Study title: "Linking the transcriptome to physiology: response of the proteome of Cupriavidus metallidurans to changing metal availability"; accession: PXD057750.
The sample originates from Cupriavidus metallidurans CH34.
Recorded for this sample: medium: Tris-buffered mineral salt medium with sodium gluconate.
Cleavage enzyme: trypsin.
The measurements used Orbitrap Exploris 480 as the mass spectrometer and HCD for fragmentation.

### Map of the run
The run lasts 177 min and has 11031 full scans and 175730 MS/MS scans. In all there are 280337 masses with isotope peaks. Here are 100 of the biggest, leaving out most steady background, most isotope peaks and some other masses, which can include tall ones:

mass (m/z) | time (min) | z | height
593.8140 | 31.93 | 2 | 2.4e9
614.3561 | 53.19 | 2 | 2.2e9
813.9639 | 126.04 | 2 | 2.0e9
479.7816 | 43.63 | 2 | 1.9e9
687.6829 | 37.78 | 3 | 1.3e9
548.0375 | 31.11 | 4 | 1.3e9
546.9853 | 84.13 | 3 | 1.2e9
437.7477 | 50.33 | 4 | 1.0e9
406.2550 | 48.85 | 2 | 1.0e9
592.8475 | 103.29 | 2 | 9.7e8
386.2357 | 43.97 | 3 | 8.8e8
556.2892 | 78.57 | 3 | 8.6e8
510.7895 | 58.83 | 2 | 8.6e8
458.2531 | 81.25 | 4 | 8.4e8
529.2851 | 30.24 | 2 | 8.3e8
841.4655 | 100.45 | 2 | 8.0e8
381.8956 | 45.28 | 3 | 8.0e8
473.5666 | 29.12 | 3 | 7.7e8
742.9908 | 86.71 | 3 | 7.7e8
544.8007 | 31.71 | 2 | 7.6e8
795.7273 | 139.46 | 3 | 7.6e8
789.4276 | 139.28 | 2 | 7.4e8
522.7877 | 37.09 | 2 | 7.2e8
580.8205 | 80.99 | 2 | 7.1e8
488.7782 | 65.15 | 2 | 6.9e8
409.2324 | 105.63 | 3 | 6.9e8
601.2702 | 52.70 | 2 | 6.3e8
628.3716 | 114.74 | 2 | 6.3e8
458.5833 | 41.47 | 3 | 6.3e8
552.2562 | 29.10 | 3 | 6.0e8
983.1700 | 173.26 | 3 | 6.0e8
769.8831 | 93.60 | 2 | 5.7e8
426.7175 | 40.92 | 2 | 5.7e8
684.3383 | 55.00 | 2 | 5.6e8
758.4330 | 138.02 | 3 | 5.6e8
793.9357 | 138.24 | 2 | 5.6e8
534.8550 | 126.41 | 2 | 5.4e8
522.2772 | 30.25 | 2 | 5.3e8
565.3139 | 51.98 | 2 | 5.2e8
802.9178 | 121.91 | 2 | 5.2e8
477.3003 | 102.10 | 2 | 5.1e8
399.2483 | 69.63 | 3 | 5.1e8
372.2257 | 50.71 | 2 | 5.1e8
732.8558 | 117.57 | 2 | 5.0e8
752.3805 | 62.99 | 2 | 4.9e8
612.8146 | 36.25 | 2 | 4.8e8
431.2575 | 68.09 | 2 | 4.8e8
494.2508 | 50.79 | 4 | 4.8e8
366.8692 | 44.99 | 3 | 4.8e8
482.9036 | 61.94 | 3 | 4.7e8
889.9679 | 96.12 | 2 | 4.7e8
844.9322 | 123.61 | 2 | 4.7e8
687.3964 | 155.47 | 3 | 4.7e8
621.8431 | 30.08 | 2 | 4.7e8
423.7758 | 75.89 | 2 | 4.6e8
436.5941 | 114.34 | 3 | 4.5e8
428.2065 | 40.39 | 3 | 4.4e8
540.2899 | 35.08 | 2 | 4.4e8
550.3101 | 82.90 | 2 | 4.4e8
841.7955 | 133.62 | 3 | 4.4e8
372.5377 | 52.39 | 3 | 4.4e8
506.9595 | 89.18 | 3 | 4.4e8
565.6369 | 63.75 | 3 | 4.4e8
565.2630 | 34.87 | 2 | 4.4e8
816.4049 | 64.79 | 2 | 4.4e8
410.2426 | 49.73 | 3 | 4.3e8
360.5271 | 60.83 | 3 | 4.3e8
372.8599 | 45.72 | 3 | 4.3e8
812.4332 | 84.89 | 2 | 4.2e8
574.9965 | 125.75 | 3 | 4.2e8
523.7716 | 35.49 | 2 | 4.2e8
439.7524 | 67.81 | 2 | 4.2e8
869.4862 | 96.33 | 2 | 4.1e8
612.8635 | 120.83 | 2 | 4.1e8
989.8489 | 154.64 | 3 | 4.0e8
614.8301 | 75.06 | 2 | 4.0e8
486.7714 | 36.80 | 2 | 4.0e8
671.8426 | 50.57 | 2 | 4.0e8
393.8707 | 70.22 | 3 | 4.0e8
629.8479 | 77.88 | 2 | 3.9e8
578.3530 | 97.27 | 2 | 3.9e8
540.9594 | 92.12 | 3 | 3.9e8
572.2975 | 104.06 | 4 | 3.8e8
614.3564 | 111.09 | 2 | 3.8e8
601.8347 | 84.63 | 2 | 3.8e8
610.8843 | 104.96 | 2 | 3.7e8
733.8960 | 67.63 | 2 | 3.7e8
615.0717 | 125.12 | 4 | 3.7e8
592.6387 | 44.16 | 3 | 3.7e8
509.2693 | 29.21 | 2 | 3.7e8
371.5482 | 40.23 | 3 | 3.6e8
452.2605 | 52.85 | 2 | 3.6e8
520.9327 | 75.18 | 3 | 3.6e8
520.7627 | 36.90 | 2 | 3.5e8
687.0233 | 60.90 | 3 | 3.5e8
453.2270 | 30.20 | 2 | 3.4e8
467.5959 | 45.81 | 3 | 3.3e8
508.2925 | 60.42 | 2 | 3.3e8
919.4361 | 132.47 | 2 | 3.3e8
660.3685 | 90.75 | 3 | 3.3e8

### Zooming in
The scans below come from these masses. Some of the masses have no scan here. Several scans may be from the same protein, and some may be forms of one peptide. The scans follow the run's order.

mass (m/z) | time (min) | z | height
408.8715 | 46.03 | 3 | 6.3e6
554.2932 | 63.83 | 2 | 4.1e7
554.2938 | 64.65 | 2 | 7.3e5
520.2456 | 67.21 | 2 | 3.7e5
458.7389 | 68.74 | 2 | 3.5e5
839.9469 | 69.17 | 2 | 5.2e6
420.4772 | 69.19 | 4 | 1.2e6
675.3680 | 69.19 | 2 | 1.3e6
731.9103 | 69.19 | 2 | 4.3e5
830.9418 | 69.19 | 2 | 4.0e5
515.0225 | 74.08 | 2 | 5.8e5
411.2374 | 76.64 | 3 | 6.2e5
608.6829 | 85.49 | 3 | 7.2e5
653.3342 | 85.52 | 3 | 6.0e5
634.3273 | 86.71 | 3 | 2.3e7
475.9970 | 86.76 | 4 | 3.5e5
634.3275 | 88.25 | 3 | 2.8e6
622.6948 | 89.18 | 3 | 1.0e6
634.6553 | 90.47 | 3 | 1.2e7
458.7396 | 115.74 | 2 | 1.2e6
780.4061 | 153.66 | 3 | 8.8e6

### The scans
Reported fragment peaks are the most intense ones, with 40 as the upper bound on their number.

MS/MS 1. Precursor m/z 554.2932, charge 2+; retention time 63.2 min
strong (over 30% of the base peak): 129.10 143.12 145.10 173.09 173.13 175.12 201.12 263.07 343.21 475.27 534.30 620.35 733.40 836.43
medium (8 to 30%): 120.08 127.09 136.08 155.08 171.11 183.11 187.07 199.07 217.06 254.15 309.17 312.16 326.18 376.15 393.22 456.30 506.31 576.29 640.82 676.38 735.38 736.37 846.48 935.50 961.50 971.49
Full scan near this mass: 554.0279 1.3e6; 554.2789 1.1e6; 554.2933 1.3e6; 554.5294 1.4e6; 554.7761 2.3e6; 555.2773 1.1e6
Peak labels:
- y_1+, 175.12
- y_3+, 393.22
- y_4+, 506.31
- y_5+, 620.35
- y_6+, 735.38
- y_7+, 836.43
- y_8+, 935.50
- b_2+, 173.09
- b_2-H2O+, 155.08
- b_3-H2O+, 254.15
- a_2+, 145.10
- F immonium, 120.08
Call: ATVTDNLFAR [99%]
Source protein: PTS IIA-like nitrogen-regulatory protein (ptsN, Q1LRP0)
Likely also present: M[Oxidation]DLGGYLPAR, charge 2, m/z 554.78; its peaks: b_2+ 263.07, y_3+ 343.21, b_3+ 376.15, y_4+ 456.30, y_6+ 676.38, y_7+ 733.40, y_8+ 846.48, y_9+ 961.50

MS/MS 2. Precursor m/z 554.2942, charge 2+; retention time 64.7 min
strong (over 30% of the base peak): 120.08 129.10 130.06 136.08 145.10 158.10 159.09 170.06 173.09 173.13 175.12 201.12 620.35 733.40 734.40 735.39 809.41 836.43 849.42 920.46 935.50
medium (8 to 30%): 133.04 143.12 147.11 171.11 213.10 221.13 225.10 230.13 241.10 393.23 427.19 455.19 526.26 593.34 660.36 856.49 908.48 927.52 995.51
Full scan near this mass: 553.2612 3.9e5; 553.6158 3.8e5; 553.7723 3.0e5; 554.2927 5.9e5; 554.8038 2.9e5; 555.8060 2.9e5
The same precursor as scan 1, but 2 min later. Recurring here: that scan's b_2+, y_1+, y_3+, y_5+, y_6+, y_7+ and y_8+.
Peak labels:
- y_1+, 175.12
- y_3+, 393.23
- y_5+, 620.35
- y_6+, 735.39
- y_7+, 836.43
- y_8+, 935.50
- b_2+, 173.09
- y_1-NH3+, 158.10
- a_2+, 145.10
- F immonium, 120.08
Call: ATVTDNLFAR [99%]
Source protein: PTS IIA-like nitrogen-regulatory protein (ptsN, Q1LRP0)

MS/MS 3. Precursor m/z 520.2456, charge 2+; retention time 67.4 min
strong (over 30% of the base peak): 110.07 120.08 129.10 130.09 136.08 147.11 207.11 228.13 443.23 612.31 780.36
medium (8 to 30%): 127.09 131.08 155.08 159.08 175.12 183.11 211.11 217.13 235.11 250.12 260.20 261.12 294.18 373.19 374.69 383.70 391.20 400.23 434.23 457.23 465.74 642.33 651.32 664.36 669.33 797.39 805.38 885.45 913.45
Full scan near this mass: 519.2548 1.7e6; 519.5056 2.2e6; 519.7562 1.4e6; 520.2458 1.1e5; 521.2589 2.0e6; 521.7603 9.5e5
Peak labels: no ion series assigned
Call: unassigned

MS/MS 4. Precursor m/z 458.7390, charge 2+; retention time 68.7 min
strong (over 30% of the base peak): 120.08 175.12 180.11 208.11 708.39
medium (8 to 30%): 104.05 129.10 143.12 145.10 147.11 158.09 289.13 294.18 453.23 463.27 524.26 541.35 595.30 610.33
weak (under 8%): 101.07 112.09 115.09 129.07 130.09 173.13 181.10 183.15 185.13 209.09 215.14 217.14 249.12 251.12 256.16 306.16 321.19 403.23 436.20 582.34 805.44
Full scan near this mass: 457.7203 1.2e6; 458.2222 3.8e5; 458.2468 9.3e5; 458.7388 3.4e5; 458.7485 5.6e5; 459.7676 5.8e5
Peak labels:
- y_1+, 175.12
- y_2+, 306.16
- y_3+, 453.23
- y_4+, 524.26
- y_5+, 595.30
- y_6+, 708.39
- y_7+, 805.44
- b_2+, 209.09
- y_1-NH3+, 158.09
- y_2-NH3+, 289.13
- y_3-NH3+, 436.20
- a_2+, 181.10
- a_3+, 294.18
- internal LA, 185.13
- internal LAA, 256.16
- Q immonium, 101.07
- M immonium, 104.05
- R-NH3 immonium, 112.09
- F immonium, 120.08
Call: [Gln->pyro-Glu]-QPLAAFMR [99%]
Source protein: PTS IIA-like nitrogen-regulatory protein (ptsN, Q1LRP0)

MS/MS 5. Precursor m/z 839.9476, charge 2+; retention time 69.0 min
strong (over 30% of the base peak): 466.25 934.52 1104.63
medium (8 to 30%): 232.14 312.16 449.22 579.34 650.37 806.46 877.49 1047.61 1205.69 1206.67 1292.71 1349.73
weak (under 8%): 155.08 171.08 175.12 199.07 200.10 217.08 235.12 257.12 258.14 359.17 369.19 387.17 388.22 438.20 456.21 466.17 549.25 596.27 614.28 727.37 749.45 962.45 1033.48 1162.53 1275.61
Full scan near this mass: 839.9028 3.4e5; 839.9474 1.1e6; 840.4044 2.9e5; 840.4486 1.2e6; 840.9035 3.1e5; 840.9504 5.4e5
Peak labels:
- y_1+, 175.12
- y_2+, 232.14
- y_4+, 466.25
- y_5+, 579.34
- y_6+, 650.37
- y_7+, 749.45
- y_8+, 806.46
- y_9+, 877.49
- y_10+, 934.52
- y_11+, 1047.61
- y_12+, 1104.63
- y_13+, 1205.69
- y_14+, 1292.71
- y_15+, 1349.73
- b_2+, 217.08
- y_4-NH3+, 449.22
- b_2-H2O+, 199.07
- b_3-H2O+, 312.16
- b_5-H2O+, 456.21
- b_7-H2O+, 614.28
- b_8-H2O+, 727.37
- internal PH, 235.12
- internal SLG, 258.14
Call: ESLGSTGLGAGVAIPHGR [99%]
Source protein: PTS IIA-like nitrogen-regulatory protein (ptsN, Q1LRP0)
Likely also present: QAGFIEADANLSDAEK, charge 2, m/z 839.90; its peaks: b_2+ 200.10, b_3+ 257.12, y_5+ 549.25, y_9+ 962.45, y_10+ 1033.48, y_11+ 1162.53, y_12+ 1275.61

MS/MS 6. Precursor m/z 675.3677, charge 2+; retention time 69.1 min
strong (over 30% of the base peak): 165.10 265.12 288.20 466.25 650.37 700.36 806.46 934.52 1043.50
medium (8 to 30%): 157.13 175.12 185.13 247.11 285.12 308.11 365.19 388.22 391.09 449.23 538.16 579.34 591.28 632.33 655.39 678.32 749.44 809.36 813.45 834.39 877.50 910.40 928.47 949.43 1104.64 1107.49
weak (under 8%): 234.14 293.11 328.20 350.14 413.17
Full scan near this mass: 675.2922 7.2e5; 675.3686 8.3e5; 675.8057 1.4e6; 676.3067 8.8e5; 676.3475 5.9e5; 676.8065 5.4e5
Relative to scan 5, the neutral mass is about 329.16 Da lighter. The two peak together, so the shorter may have broken off the longer in the ion source. The peaks in common include scan 5's y_4+, y_5+, y_6+, y_7+, y_8+, y_9+, y_10+ and y_12+.
Peak labels:
- y_1+, 175.12
- y_4+, 466.25
- y_5+, 579.34
- y_6+, 650.37
- y_7+, 749.44
- y_8+, 806.46
- y_9+, 877.50
- y_10+, 934.52
- y_12+, 1104.64
- b_9+, 700.36
- y_4-NH3+, 449.23
- b_4-H2O+, 285.12
- internal AI-CO, 157.13
- internal AI, 185.13
Call: GSTGLGAGVAIPHGR [99%]
Source protein: PTS IIA-like nitrogen-regulatory protein (ptsN, Q1LRP0)

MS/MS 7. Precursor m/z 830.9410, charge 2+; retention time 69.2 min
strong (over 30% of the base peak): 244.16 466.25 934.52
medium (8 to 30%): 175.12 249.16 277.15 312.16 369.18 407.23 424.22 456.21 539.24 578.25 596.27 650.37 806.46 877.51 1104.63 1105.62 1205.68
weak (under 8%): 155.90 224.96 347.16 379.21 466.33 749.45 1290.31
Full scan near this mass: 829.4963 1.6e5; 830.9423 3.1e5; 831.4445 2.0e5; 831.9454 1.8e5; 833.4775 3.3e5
Compared with scan 5, the neutral mass is about 18.01 Da lighter. Shared peaks include that scan's y_4+, y_6+, y_7+, y_8+, y_9+, y_10+, y_12+ and y_13+.
Peak labels:
- y_1+, 175.12
- y_4+, 466.25
- y_6+, 650.37
- y_7+, 749.45
- y_8+, 806.46
- y_9+, 877.51
- y_10+, 934.52
- y_12+, 1104.63
- y_13+, 1205.68
- b_3+, 312.16
- b_4+, 369.18
- b_5+, 456.21
- b_6-H2O+, 539.24
- b_7-H2O+, 596.27
Call: [Glu->pyro-Glu]-ESLGSTGLGAGVAIPHGR [70%]
Source protein: PTS IIA-like nitrogen-regulatory protein (ptsN, Q1LRP0), if the peptide is right

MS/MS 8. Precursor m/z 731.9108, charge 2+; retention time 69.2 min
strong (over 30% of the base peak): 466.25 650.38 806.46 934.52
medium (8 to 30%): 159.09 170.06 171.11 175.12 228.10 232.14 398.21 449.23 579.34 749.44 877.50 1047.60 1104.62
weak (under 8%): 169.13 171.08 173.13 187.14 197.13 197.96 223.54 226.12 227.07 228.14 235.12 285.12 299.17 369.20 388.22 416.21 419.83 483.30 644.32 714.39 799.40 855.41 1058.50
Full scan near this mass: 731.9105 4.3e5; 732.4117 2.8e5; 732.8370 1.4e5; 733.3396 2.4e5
Against scan 6, this peptide measures about 113.09 Da heavier. The two peak together, so the shorter may have broken off the longer in the ion source. The peaks in common include that scan's y_4+, y_5+, y_6+, y_7+, y_8+, y_9+, y_10+ and y_12+.
Peak labels:
- y_1+, 175.12
- y_2+, 232.14
- y_3+, 369.20
- y_4+, 466.25
- y_5+, 579.34
- y_6+, 650.38
- y_7+, 749.44
- y_8+, 806.46
- y_9+, 877.50
- y_10+, 934.52
- y_11+, 1047.60
- y_12+, 1104.62
- b_2+, 171.11
- b_5+, 416.21
- y_4-NH3+, 449.23
- b_5-H2O+, 398.21
- a_5+, 388.22
- internal GLG, 228.14
- internal PH, 235.12
- internal GLGA, 299.17
Call: LGSTGLGAGVAIPHGR [99%]
Source protein: PTS IIA-like nitrogen-regulatory protein (ptsN, Q1LRP0)

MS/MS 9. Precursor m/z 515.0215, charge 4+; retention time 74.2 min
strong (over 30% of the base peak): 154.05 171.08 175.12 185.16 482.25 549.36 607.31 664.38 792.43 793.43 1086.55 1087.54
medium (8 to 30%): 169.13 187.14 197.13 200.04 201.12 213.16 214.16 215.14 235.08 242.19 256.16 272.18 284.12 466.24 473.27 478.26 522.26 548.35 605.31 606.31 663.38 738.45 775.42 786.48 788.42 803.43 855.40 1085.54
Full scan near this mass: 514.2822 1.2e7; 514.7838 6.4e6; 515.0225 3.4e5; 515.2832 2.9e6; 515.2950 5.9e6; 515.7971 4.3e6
Peak labels: no ion series assigned
Call: no confident match

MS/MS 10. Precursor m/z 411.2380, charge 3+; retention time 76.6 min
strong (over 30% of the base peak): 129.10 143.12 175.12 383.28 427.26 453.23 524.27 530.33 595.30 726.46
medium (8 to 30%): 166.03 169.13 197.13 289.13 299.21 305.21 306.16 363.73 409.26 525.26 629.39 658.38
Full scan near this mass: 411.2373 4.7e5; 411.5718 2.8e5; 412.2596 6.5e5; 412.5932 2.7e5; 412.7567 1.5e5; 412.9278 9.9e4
Relative to scan 4, the neutral mass is about 315.23 Da heavier. Recurring here: that scan's y_1+, y_2+, y_3+, y_4+ and y_5+.
Peak labels:
- y_1+, 175.12
- y_2+, 306.16
- y_3+, 453.23
- y_4+, 524.27
- y_5+, 595.30
- b_3+, 299.21
- b_4+, 427.26
- y_2-NH3+, 289.13
- b_4-H2O+, 409.26
- a_2+, 143.12
Call: GLKQPLAAFMR [99%]
Source protein: PTS IIA-like nitrogen-regulatory protein (ptsN, Q1LRP0)

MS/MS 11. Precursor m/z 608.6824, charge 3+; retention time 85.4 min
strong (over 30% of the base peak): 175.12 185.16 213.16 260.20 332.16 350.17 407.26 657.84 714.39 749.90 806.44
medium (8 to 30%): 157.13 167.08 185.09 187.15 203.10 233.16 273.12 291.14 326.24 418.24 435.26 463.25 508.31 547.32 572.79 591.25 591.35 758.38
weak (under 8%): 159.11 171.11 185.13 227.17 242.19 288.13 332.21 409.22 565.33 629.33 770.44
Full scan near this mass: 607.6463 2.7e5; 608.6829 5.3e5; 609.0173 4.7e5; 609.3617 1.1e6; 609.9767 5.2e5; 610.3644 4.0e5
Peak labels:
- y_1+, 175.12
- y_4+, 418.24
- y_7+, 758.38
- y_10++, 572.79
- y_11++, 629.33
- y_12++, 657.84
- y_13++, 714.39
- y_14++, 749.90
- y_15++, 806.44
- b_2+, 213.16
- b_3+, 326.24
- a_2+, 185.16
- internal LA-CO, 157.13
- internal LG, 171.11
- internal LA, 185.13
- internal LL, 227.17
Call: VLLALGITERPQDATAR [99%]
Source protein: Squalene cyclase (shc, Q1LF08)

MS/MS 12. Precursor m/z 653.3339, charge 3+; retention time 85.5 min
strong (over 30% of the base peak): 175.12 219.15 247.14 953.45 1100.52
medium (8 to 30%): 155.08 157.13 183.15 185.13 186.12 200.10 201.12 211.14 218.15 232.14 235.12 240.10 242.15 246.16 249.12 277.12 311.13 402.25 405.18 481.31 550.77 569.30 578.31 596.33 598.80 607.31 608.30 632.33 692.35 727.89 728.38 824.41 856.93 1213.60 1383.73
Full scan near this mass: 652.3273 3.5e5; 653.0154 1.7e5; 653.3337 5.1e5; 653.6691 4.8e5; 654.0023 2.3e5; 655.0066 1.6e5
Peak labels:
- y_1+, 175.12
- y_2+, 246.16
- y_4+, 402.25
- y_5+, 596.33
- y_7+, 824.41
- y_8+, 953.45
- y_9+, 1100.52
- y_9++, 550.77
- y_10+, 1213.60
- y_10++, 607.31
- y_12+, 1383.73
- y_12++, 692.35
- y_13++, 727.89
- b_2+, 247.14
- b_15++, 856.93
- y_10-NH3++, 598.80
- a_2+, 219.15
- internal QA, 200.10
- internal AGL, 242.15
- internal FE-CO, 249.12
- internal FE, 277.12
- internal FEQ, 405.18
Call: VFEQAGLLFENNH[Carbamidomethyl]GVAR [75%]
Source protein: PTS IIA-like nitrogen-regulatory protein (ptsN, Q1LRP0), if the peptide is right

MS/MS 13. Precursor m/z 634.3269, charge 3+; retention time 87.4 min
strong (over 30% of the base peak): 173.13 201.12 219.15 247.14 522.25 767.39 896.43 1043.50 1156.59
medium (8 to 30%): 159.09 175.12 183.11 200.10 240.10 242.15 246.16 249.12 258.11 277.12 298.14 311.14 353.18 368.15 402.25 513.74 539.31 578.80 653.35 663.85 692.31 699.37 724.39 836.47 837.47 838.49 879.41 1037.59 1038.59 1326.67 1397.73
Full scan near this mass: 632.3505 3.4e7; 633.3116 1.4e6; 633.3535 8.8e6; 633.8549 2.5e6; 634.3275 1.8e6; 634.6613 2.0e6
Peak labels:
- y_1+, 175.12
- y_2+, 246.16
- y_4+, 402.25
- y_5+, 539.31
- y_6+, 653.35
- y_7+, 767.39
- y_8+, 896.43
- y_9+, 1043.50
- y_9++, 522.25
- y_10+, 1156.59
- y_10++, 578.80
- y_12++, 663.85
- y_13+, 1397.73
- y_13++, 699.37
- b_2+, 247.14
- y_8-NH3+, 879.41
- y_9-NH3++, 513.74
- a_2+, 219.15
- internal QA, 200.10
- internal EQ-H2O, 240.10
- internal AGL, 242.15
- internal FE-CO, 249.12
- internal EQ, 258.11
- internal FE, 277.12
Call: VFEQAGLLFENNHGVAR [99%]
Source protein: PTS IIA-like nitrogen-regulatory protein (ptsN, Q1LRP0)

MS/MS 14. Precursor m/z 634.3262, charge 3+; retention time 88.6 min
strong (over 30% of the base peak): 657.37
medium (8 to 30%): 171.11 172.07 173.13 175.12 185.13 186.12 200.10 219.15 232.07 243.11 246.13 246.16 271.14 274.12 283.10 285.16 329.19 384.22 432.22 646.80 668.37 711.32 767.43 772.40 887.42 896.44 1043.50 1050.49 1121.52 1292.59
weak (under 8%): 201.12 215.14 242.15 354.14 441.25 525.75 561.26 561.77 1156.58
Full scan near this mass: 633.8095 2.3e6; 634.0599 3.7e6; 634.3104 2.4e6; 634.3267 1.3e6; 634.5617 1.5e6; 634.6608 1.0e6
Same precursor as scan 13. The peaks in common include scan 13's y_1+, y_2+, y_8+, y_9+ and y_10+.
Peak labels:
- y_1+, 175.12
- y_2+, 246.16
- y_8+, 896.44
- y_9+, 1043.50
- y_10+, 1156.58
- a_2+, 219.15
Call: VFEQAGLLFENNHGVAR [90%]
Source protein: PTS IIA-like nitrogen-regulatory protein (ptsN, Q1LRP0)
Likely also present: AAQLGLNVAC[Carbamidomethyl]LEGNAYDDPKGEAR, charge 4, m/z 633.81; its peaks: b_3+ 271.14, b_4+ 384.22, y_4+ 432.22, b_5+ 441.25, y_6+ 657.37, b_7+ 668.37, y_7+ 772.40, y_8+ 887.42, y_9+ 1050.49, y_10+ 1121.52, y_12+ 1292.59

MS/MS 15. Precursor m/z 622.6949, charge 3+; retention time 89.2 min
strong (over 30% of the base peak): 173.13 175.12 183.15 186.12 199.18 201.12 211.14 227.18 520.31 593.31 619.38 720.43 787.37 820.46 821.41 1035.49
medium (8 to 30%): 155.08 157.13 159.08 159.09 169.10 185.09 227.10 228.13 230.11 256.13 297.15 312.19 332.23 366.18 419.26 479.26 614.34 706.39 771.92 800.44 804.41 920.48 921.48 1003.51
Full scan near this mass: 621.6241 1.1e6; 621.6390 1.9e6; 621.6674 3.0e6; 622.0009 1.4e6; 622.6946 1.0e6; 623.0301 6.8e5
Peak labels:
- y_2+, 332.23
- y_3+, 419.26
- y_4+, 520.31
- y_5+, 619.38
- y_6+, 720.43
- y_15++, 820.46
- b_2+, 227.18
- a_2+, 199.18
- internal PPGN, 366.18
- internal PPGNI, 479.26
- internal PPGNIN, 593.31
Call: LLPPGNINLDVTVTSK[Carbamidomethyl]K [20%]; LLPPGNINLDVTVTSKK[Carbamidomethyl] [20%]
Source protein: PTS IIA-like nitrogen-regulatory protein (ptsN, Q1LRP0), if the peptide is right

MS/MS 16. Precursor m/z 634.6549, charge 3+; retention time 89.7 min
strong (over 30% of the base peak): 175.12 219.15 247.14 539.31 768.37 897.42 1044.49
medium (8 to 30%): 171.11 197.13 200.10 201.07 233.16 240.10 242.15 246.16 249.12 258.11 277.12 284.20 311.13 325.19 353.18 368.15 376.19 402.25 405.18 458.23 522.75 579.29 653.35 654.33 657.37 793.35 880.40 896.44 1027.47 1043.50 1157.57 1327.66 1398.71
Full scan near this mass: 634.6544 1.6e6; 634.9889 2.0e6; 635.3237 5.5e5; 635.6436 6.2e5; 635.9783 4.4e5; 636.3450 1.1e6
Compared with scan 13, the neutral mass is about 0.98 Da heavier. Recurring here: that scan's b_2+, y_1+, y_2+, y_4+ and y_5+. Shifted by that mass, divided by the ion's charge: scan 13's y_6+ to 654.33, y_7+ to 768.37, y_8+ to 897.42, y_9+ to 1044.49, y_9++ to 522.75.
Peak labels:
- y_1+, 175.12
- y_2+, 246.16
- y_4+, 402.25
- y_5+, 539.31
- y_6+, 654.33
- y_7+, 768.37
- y_8+, 897.42
- y_9+, 1044.49
- y_9++, 522.75
- y_10+, 1157.57
- y_10++, 579.29
- y_12+, 1327.66
- y_13+, 1398.71
- b_2+, 247.14
- b_3+, 376.19
- y_9-NH3+, 1027.47
- a_2+, 219.15
- internal GL, 171.11
- internal QA, 200.10
- internal EQ-H2O, 240.10
- internal AGL, 242.15
- internal FE-CO, 249.12
- internal EQ, 258.11
- internal FE, 277.12
- internal GLL, 284.20
- internal FEQ, 405.18
Call: VFEQAGLLFENN[Deamidated]HGVAR [65%]; VFEQAGLLFEN[Deamidated]NHGVAR [35%]
Source protein: PTS IIA-like nitrogen-regulatory protein (ptsN, Q1LRP0)

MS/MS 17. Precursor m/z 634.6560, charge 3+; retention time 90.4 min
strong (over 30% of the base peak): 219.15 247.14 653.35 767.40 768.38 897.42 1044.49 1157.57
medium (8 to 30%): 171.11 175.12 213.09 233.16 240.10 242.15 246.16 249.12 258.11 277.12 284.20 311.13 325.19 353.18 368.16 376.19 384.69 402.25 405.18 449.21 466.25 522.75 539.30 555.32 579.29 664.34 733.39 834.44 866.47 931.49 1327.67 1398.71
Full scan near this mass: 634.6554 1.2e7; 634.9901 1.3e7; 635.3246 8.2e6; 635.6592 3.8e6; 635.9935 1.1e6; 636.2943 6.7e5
Compared with scan 13, the neutral mass is about 0.99 Da heavier. Shared peaks include that scan's b_2+, y_1+, y_2+, y_4+, y_5+ and y_6+. Shifted by that mass, divided by the ion's charge: that scan's y_8+ to 897.42, y_9+ to 1044.49, y_9++ to 522.75, y_10+ to 1157.57, y_10++ to 579.29.
Peak labels:
- y_1+, 175.12
- y_2+, 246.16
- y_4+, 402.25
- y_5+, 539.30
- y_6+, 653.35
- y_7++, 384.69
- y_8+, 897.42
- y_8++, 449.21
- y_9+, 1044.49
- y_9++, 522.75
- y_10+, 1157.57
- y_10++, 579.29
- y_12+, 1327.67
- y_12++, 664.34
- y_13+, 1398.71
- b_2+, 247.14
- b_3+, 376.19
- a_2+, 219.15
- internal GL, 171.11
- internal EQ-H2O, 240.10
- internal AGL, 242.15
- internal FE-CO, 249.12
- internal EQ, 258.11
- internal FE, 277.12
- internal GLL, 284.20
- internal FEQ, 405.18
Call: VFEQAGLLFEN[Deamidated]NHGVAR [95%]
Source protein: PTS IIA-like nitrogen-regulatory protein (ptsN, Q1LRP0)

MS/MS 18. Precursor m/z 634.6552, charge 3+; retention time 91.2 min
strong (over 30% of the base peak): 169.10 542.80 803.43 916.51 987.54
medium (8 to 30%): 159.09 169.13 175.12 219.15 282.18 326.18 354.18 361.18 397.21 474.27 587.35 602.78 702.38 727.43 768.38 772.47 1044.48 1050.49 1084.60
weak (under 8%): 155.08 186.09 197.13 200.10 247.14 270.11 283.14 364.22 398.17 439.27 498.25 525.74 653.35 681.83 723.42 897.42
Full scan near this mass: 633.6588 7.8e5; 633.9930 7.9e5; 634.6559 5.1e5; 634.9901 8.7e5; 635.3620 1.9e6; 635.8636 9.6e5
The same precursor as scan 17. Recurring here: scan 17's b_2+, y_1+, y_6+, y_8+ and y_9+.
Peak labels:
- y_1+, 175.12
- y_6+, 653.35
- y_7+, 768.38
- y_8+, 897.42
- y_9+, 1044.48
- b_2+, 247.14
- a_2+, 219.15
Call: VFEQAGLLFEN[Deamidated]NHGVAR [85%]
Source protein: PTS IIA-like nitrogen-regulatory protein (ptsN, Q1LRP0)

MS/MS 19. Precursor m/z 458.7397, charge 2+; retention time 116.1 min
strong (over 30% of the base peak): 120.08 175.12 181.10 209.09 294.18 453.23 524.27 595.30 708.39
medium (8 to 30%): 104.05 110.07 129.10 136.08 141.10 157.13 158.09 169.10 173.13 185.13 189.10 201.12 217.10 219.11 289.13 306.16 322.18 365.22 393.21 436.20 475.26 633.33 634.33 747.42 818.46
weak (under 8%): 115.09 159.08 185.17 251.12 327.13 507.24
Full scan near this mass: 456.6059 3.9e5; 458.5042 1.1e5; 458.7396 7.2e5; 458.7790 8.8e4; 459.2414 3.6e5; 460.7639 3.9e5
The same precursor as scan 4, but 47 min later. Recurring here: scan 4's b_2+, y_1+, y_2+, y_3+, y_4+, y_5+ and y_6+.
Peak labels:
- y_1+, 175.12
- y_2+, 306.16
- y_3+, 453.23
- y_4+, 524.27
- y_5+, 595.30
- y_6+, 708.39
- b_2+, 209.09
- b_3+, 322.18
- b_4+, 393.21
- y_1-NH3+, 158.09
- y_2-NH3+, 289.13
- y_3-NH3+, 436.20
- y_4-NH3+, 507.24
- a_2+, 181.10
- a_3+, 294.18
- a_4+, 365.22
- internal LA-CO, 157.13
- internal LA, 185.13
- internal AF, 219.11
- M immonium, 104.05
- F immonium, 120.08
Call: [Gln->pyro-Glu]-QPLAAFMR [99%]
Source protein: PTS IIA-like nitrogen-regulatory protein (ptsN, Q1LRP0)

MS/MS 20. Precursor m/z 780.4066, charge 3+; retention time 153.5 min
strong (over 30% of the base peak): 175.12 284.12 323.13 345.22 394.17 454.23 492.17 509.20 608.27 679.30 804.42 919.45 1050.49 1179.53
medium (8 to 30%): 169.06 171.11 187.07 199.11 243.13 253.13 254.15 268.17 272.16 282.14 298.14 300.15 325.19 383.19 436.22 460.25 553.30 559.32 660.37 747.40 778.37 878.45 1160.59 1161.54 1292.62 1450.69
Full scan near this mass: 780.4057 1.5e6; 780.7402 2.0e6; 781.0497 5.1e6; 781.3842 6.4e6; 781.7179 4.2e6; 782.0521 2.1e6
Peak labels:
- y_2+, 253.13
- y_9+, 1160.59
- b_2+, 187.07
- b_3+, 300.15
- b_2-H2O+, 169.06
- b_3-H2O+, 282.14
- b_5-H2O+, 454.23
- a_3+, 272.16
Call: EGLATLPTPEAVHELLTQWHP [60%]
Source protein: PTS IIA-like nitrogen-regulatory protein (ptsN, Q1LRP0), if the peptide is right

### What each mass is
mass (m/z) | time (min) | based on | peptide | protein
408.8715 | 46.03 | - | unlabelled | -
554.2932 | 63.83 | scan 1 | ATVTDNLFAR | ptsN
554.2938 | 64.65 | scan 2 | ATVTDNLFAR | ptsN
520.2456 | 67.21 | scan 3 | unlabelled | -
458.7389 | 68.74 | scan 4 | [Gln->pyro-Glu]-QPLAAFMR | ptsN
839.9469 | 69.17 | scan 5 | ESLGSTGLGAGVAIPHGR | ptsN
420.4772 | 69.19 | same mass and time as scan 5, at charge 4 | ESLGSTGLGAGVAIPHGR | ptsN
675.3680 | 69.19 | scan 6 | GSTGLGAGVAIPHGR | ptsN
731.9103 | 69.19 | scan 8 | LGSTGLGAGVAIPHGR | ptsN
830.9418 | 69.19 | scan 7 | [Glu->pyro-Glu]-ESLGSTGLGAGVAIPHGR (uncertain) | ptsN, if the peptide is right
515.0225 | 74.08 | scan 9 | unlabelled | -
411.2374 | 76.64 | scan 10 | GLKQPLAAFMR | ptsN
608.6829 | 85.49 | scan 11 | VLLALGITERPQDATAR | shc
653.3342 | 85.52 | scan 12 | VFEQAGLLFENNH[Carbamidomethyl]GVAR (uncertain) | ptsN, if the peptide is right
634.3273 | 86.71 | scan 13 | VFEQAGLLFENNHGVAR | ptsN
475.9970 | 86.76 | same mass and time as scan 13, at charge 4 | VFEQAGLLFENNHGVAR | ptsN
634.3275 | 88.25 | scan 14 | VFEQAGLLFENNHGVAR | ptsN
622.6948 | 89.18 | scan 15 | LLPPGNINLDVTVTSK[Carbamidomethyl]K (only a guess) | ptsN, if the peptide is right
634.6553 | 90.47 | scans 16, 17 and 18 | VFEQAGLLFEN[Deamidated]NHGVAR | ptsN
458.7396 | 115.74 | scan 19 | [Gln->pyro-Glu]-QPLAAFMR | ptsN
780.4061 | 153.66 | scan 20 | EGLATLPTPEAVHELLTQWHP (uncertain) | ptsN, if the peptide is right

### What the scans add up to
- Scans 1, 2, 4, 5, 6, 8, 10, 13, 14, 16, 17, 18 and 19: 7 peptides of PTS IIA-like nitrogen-regulatory protein (ptsN, Q1LRP0). These scans cover residues 38-82 and 85-95 of its 164 residues. Scans 7, 12, 15 and 20 may belong here too.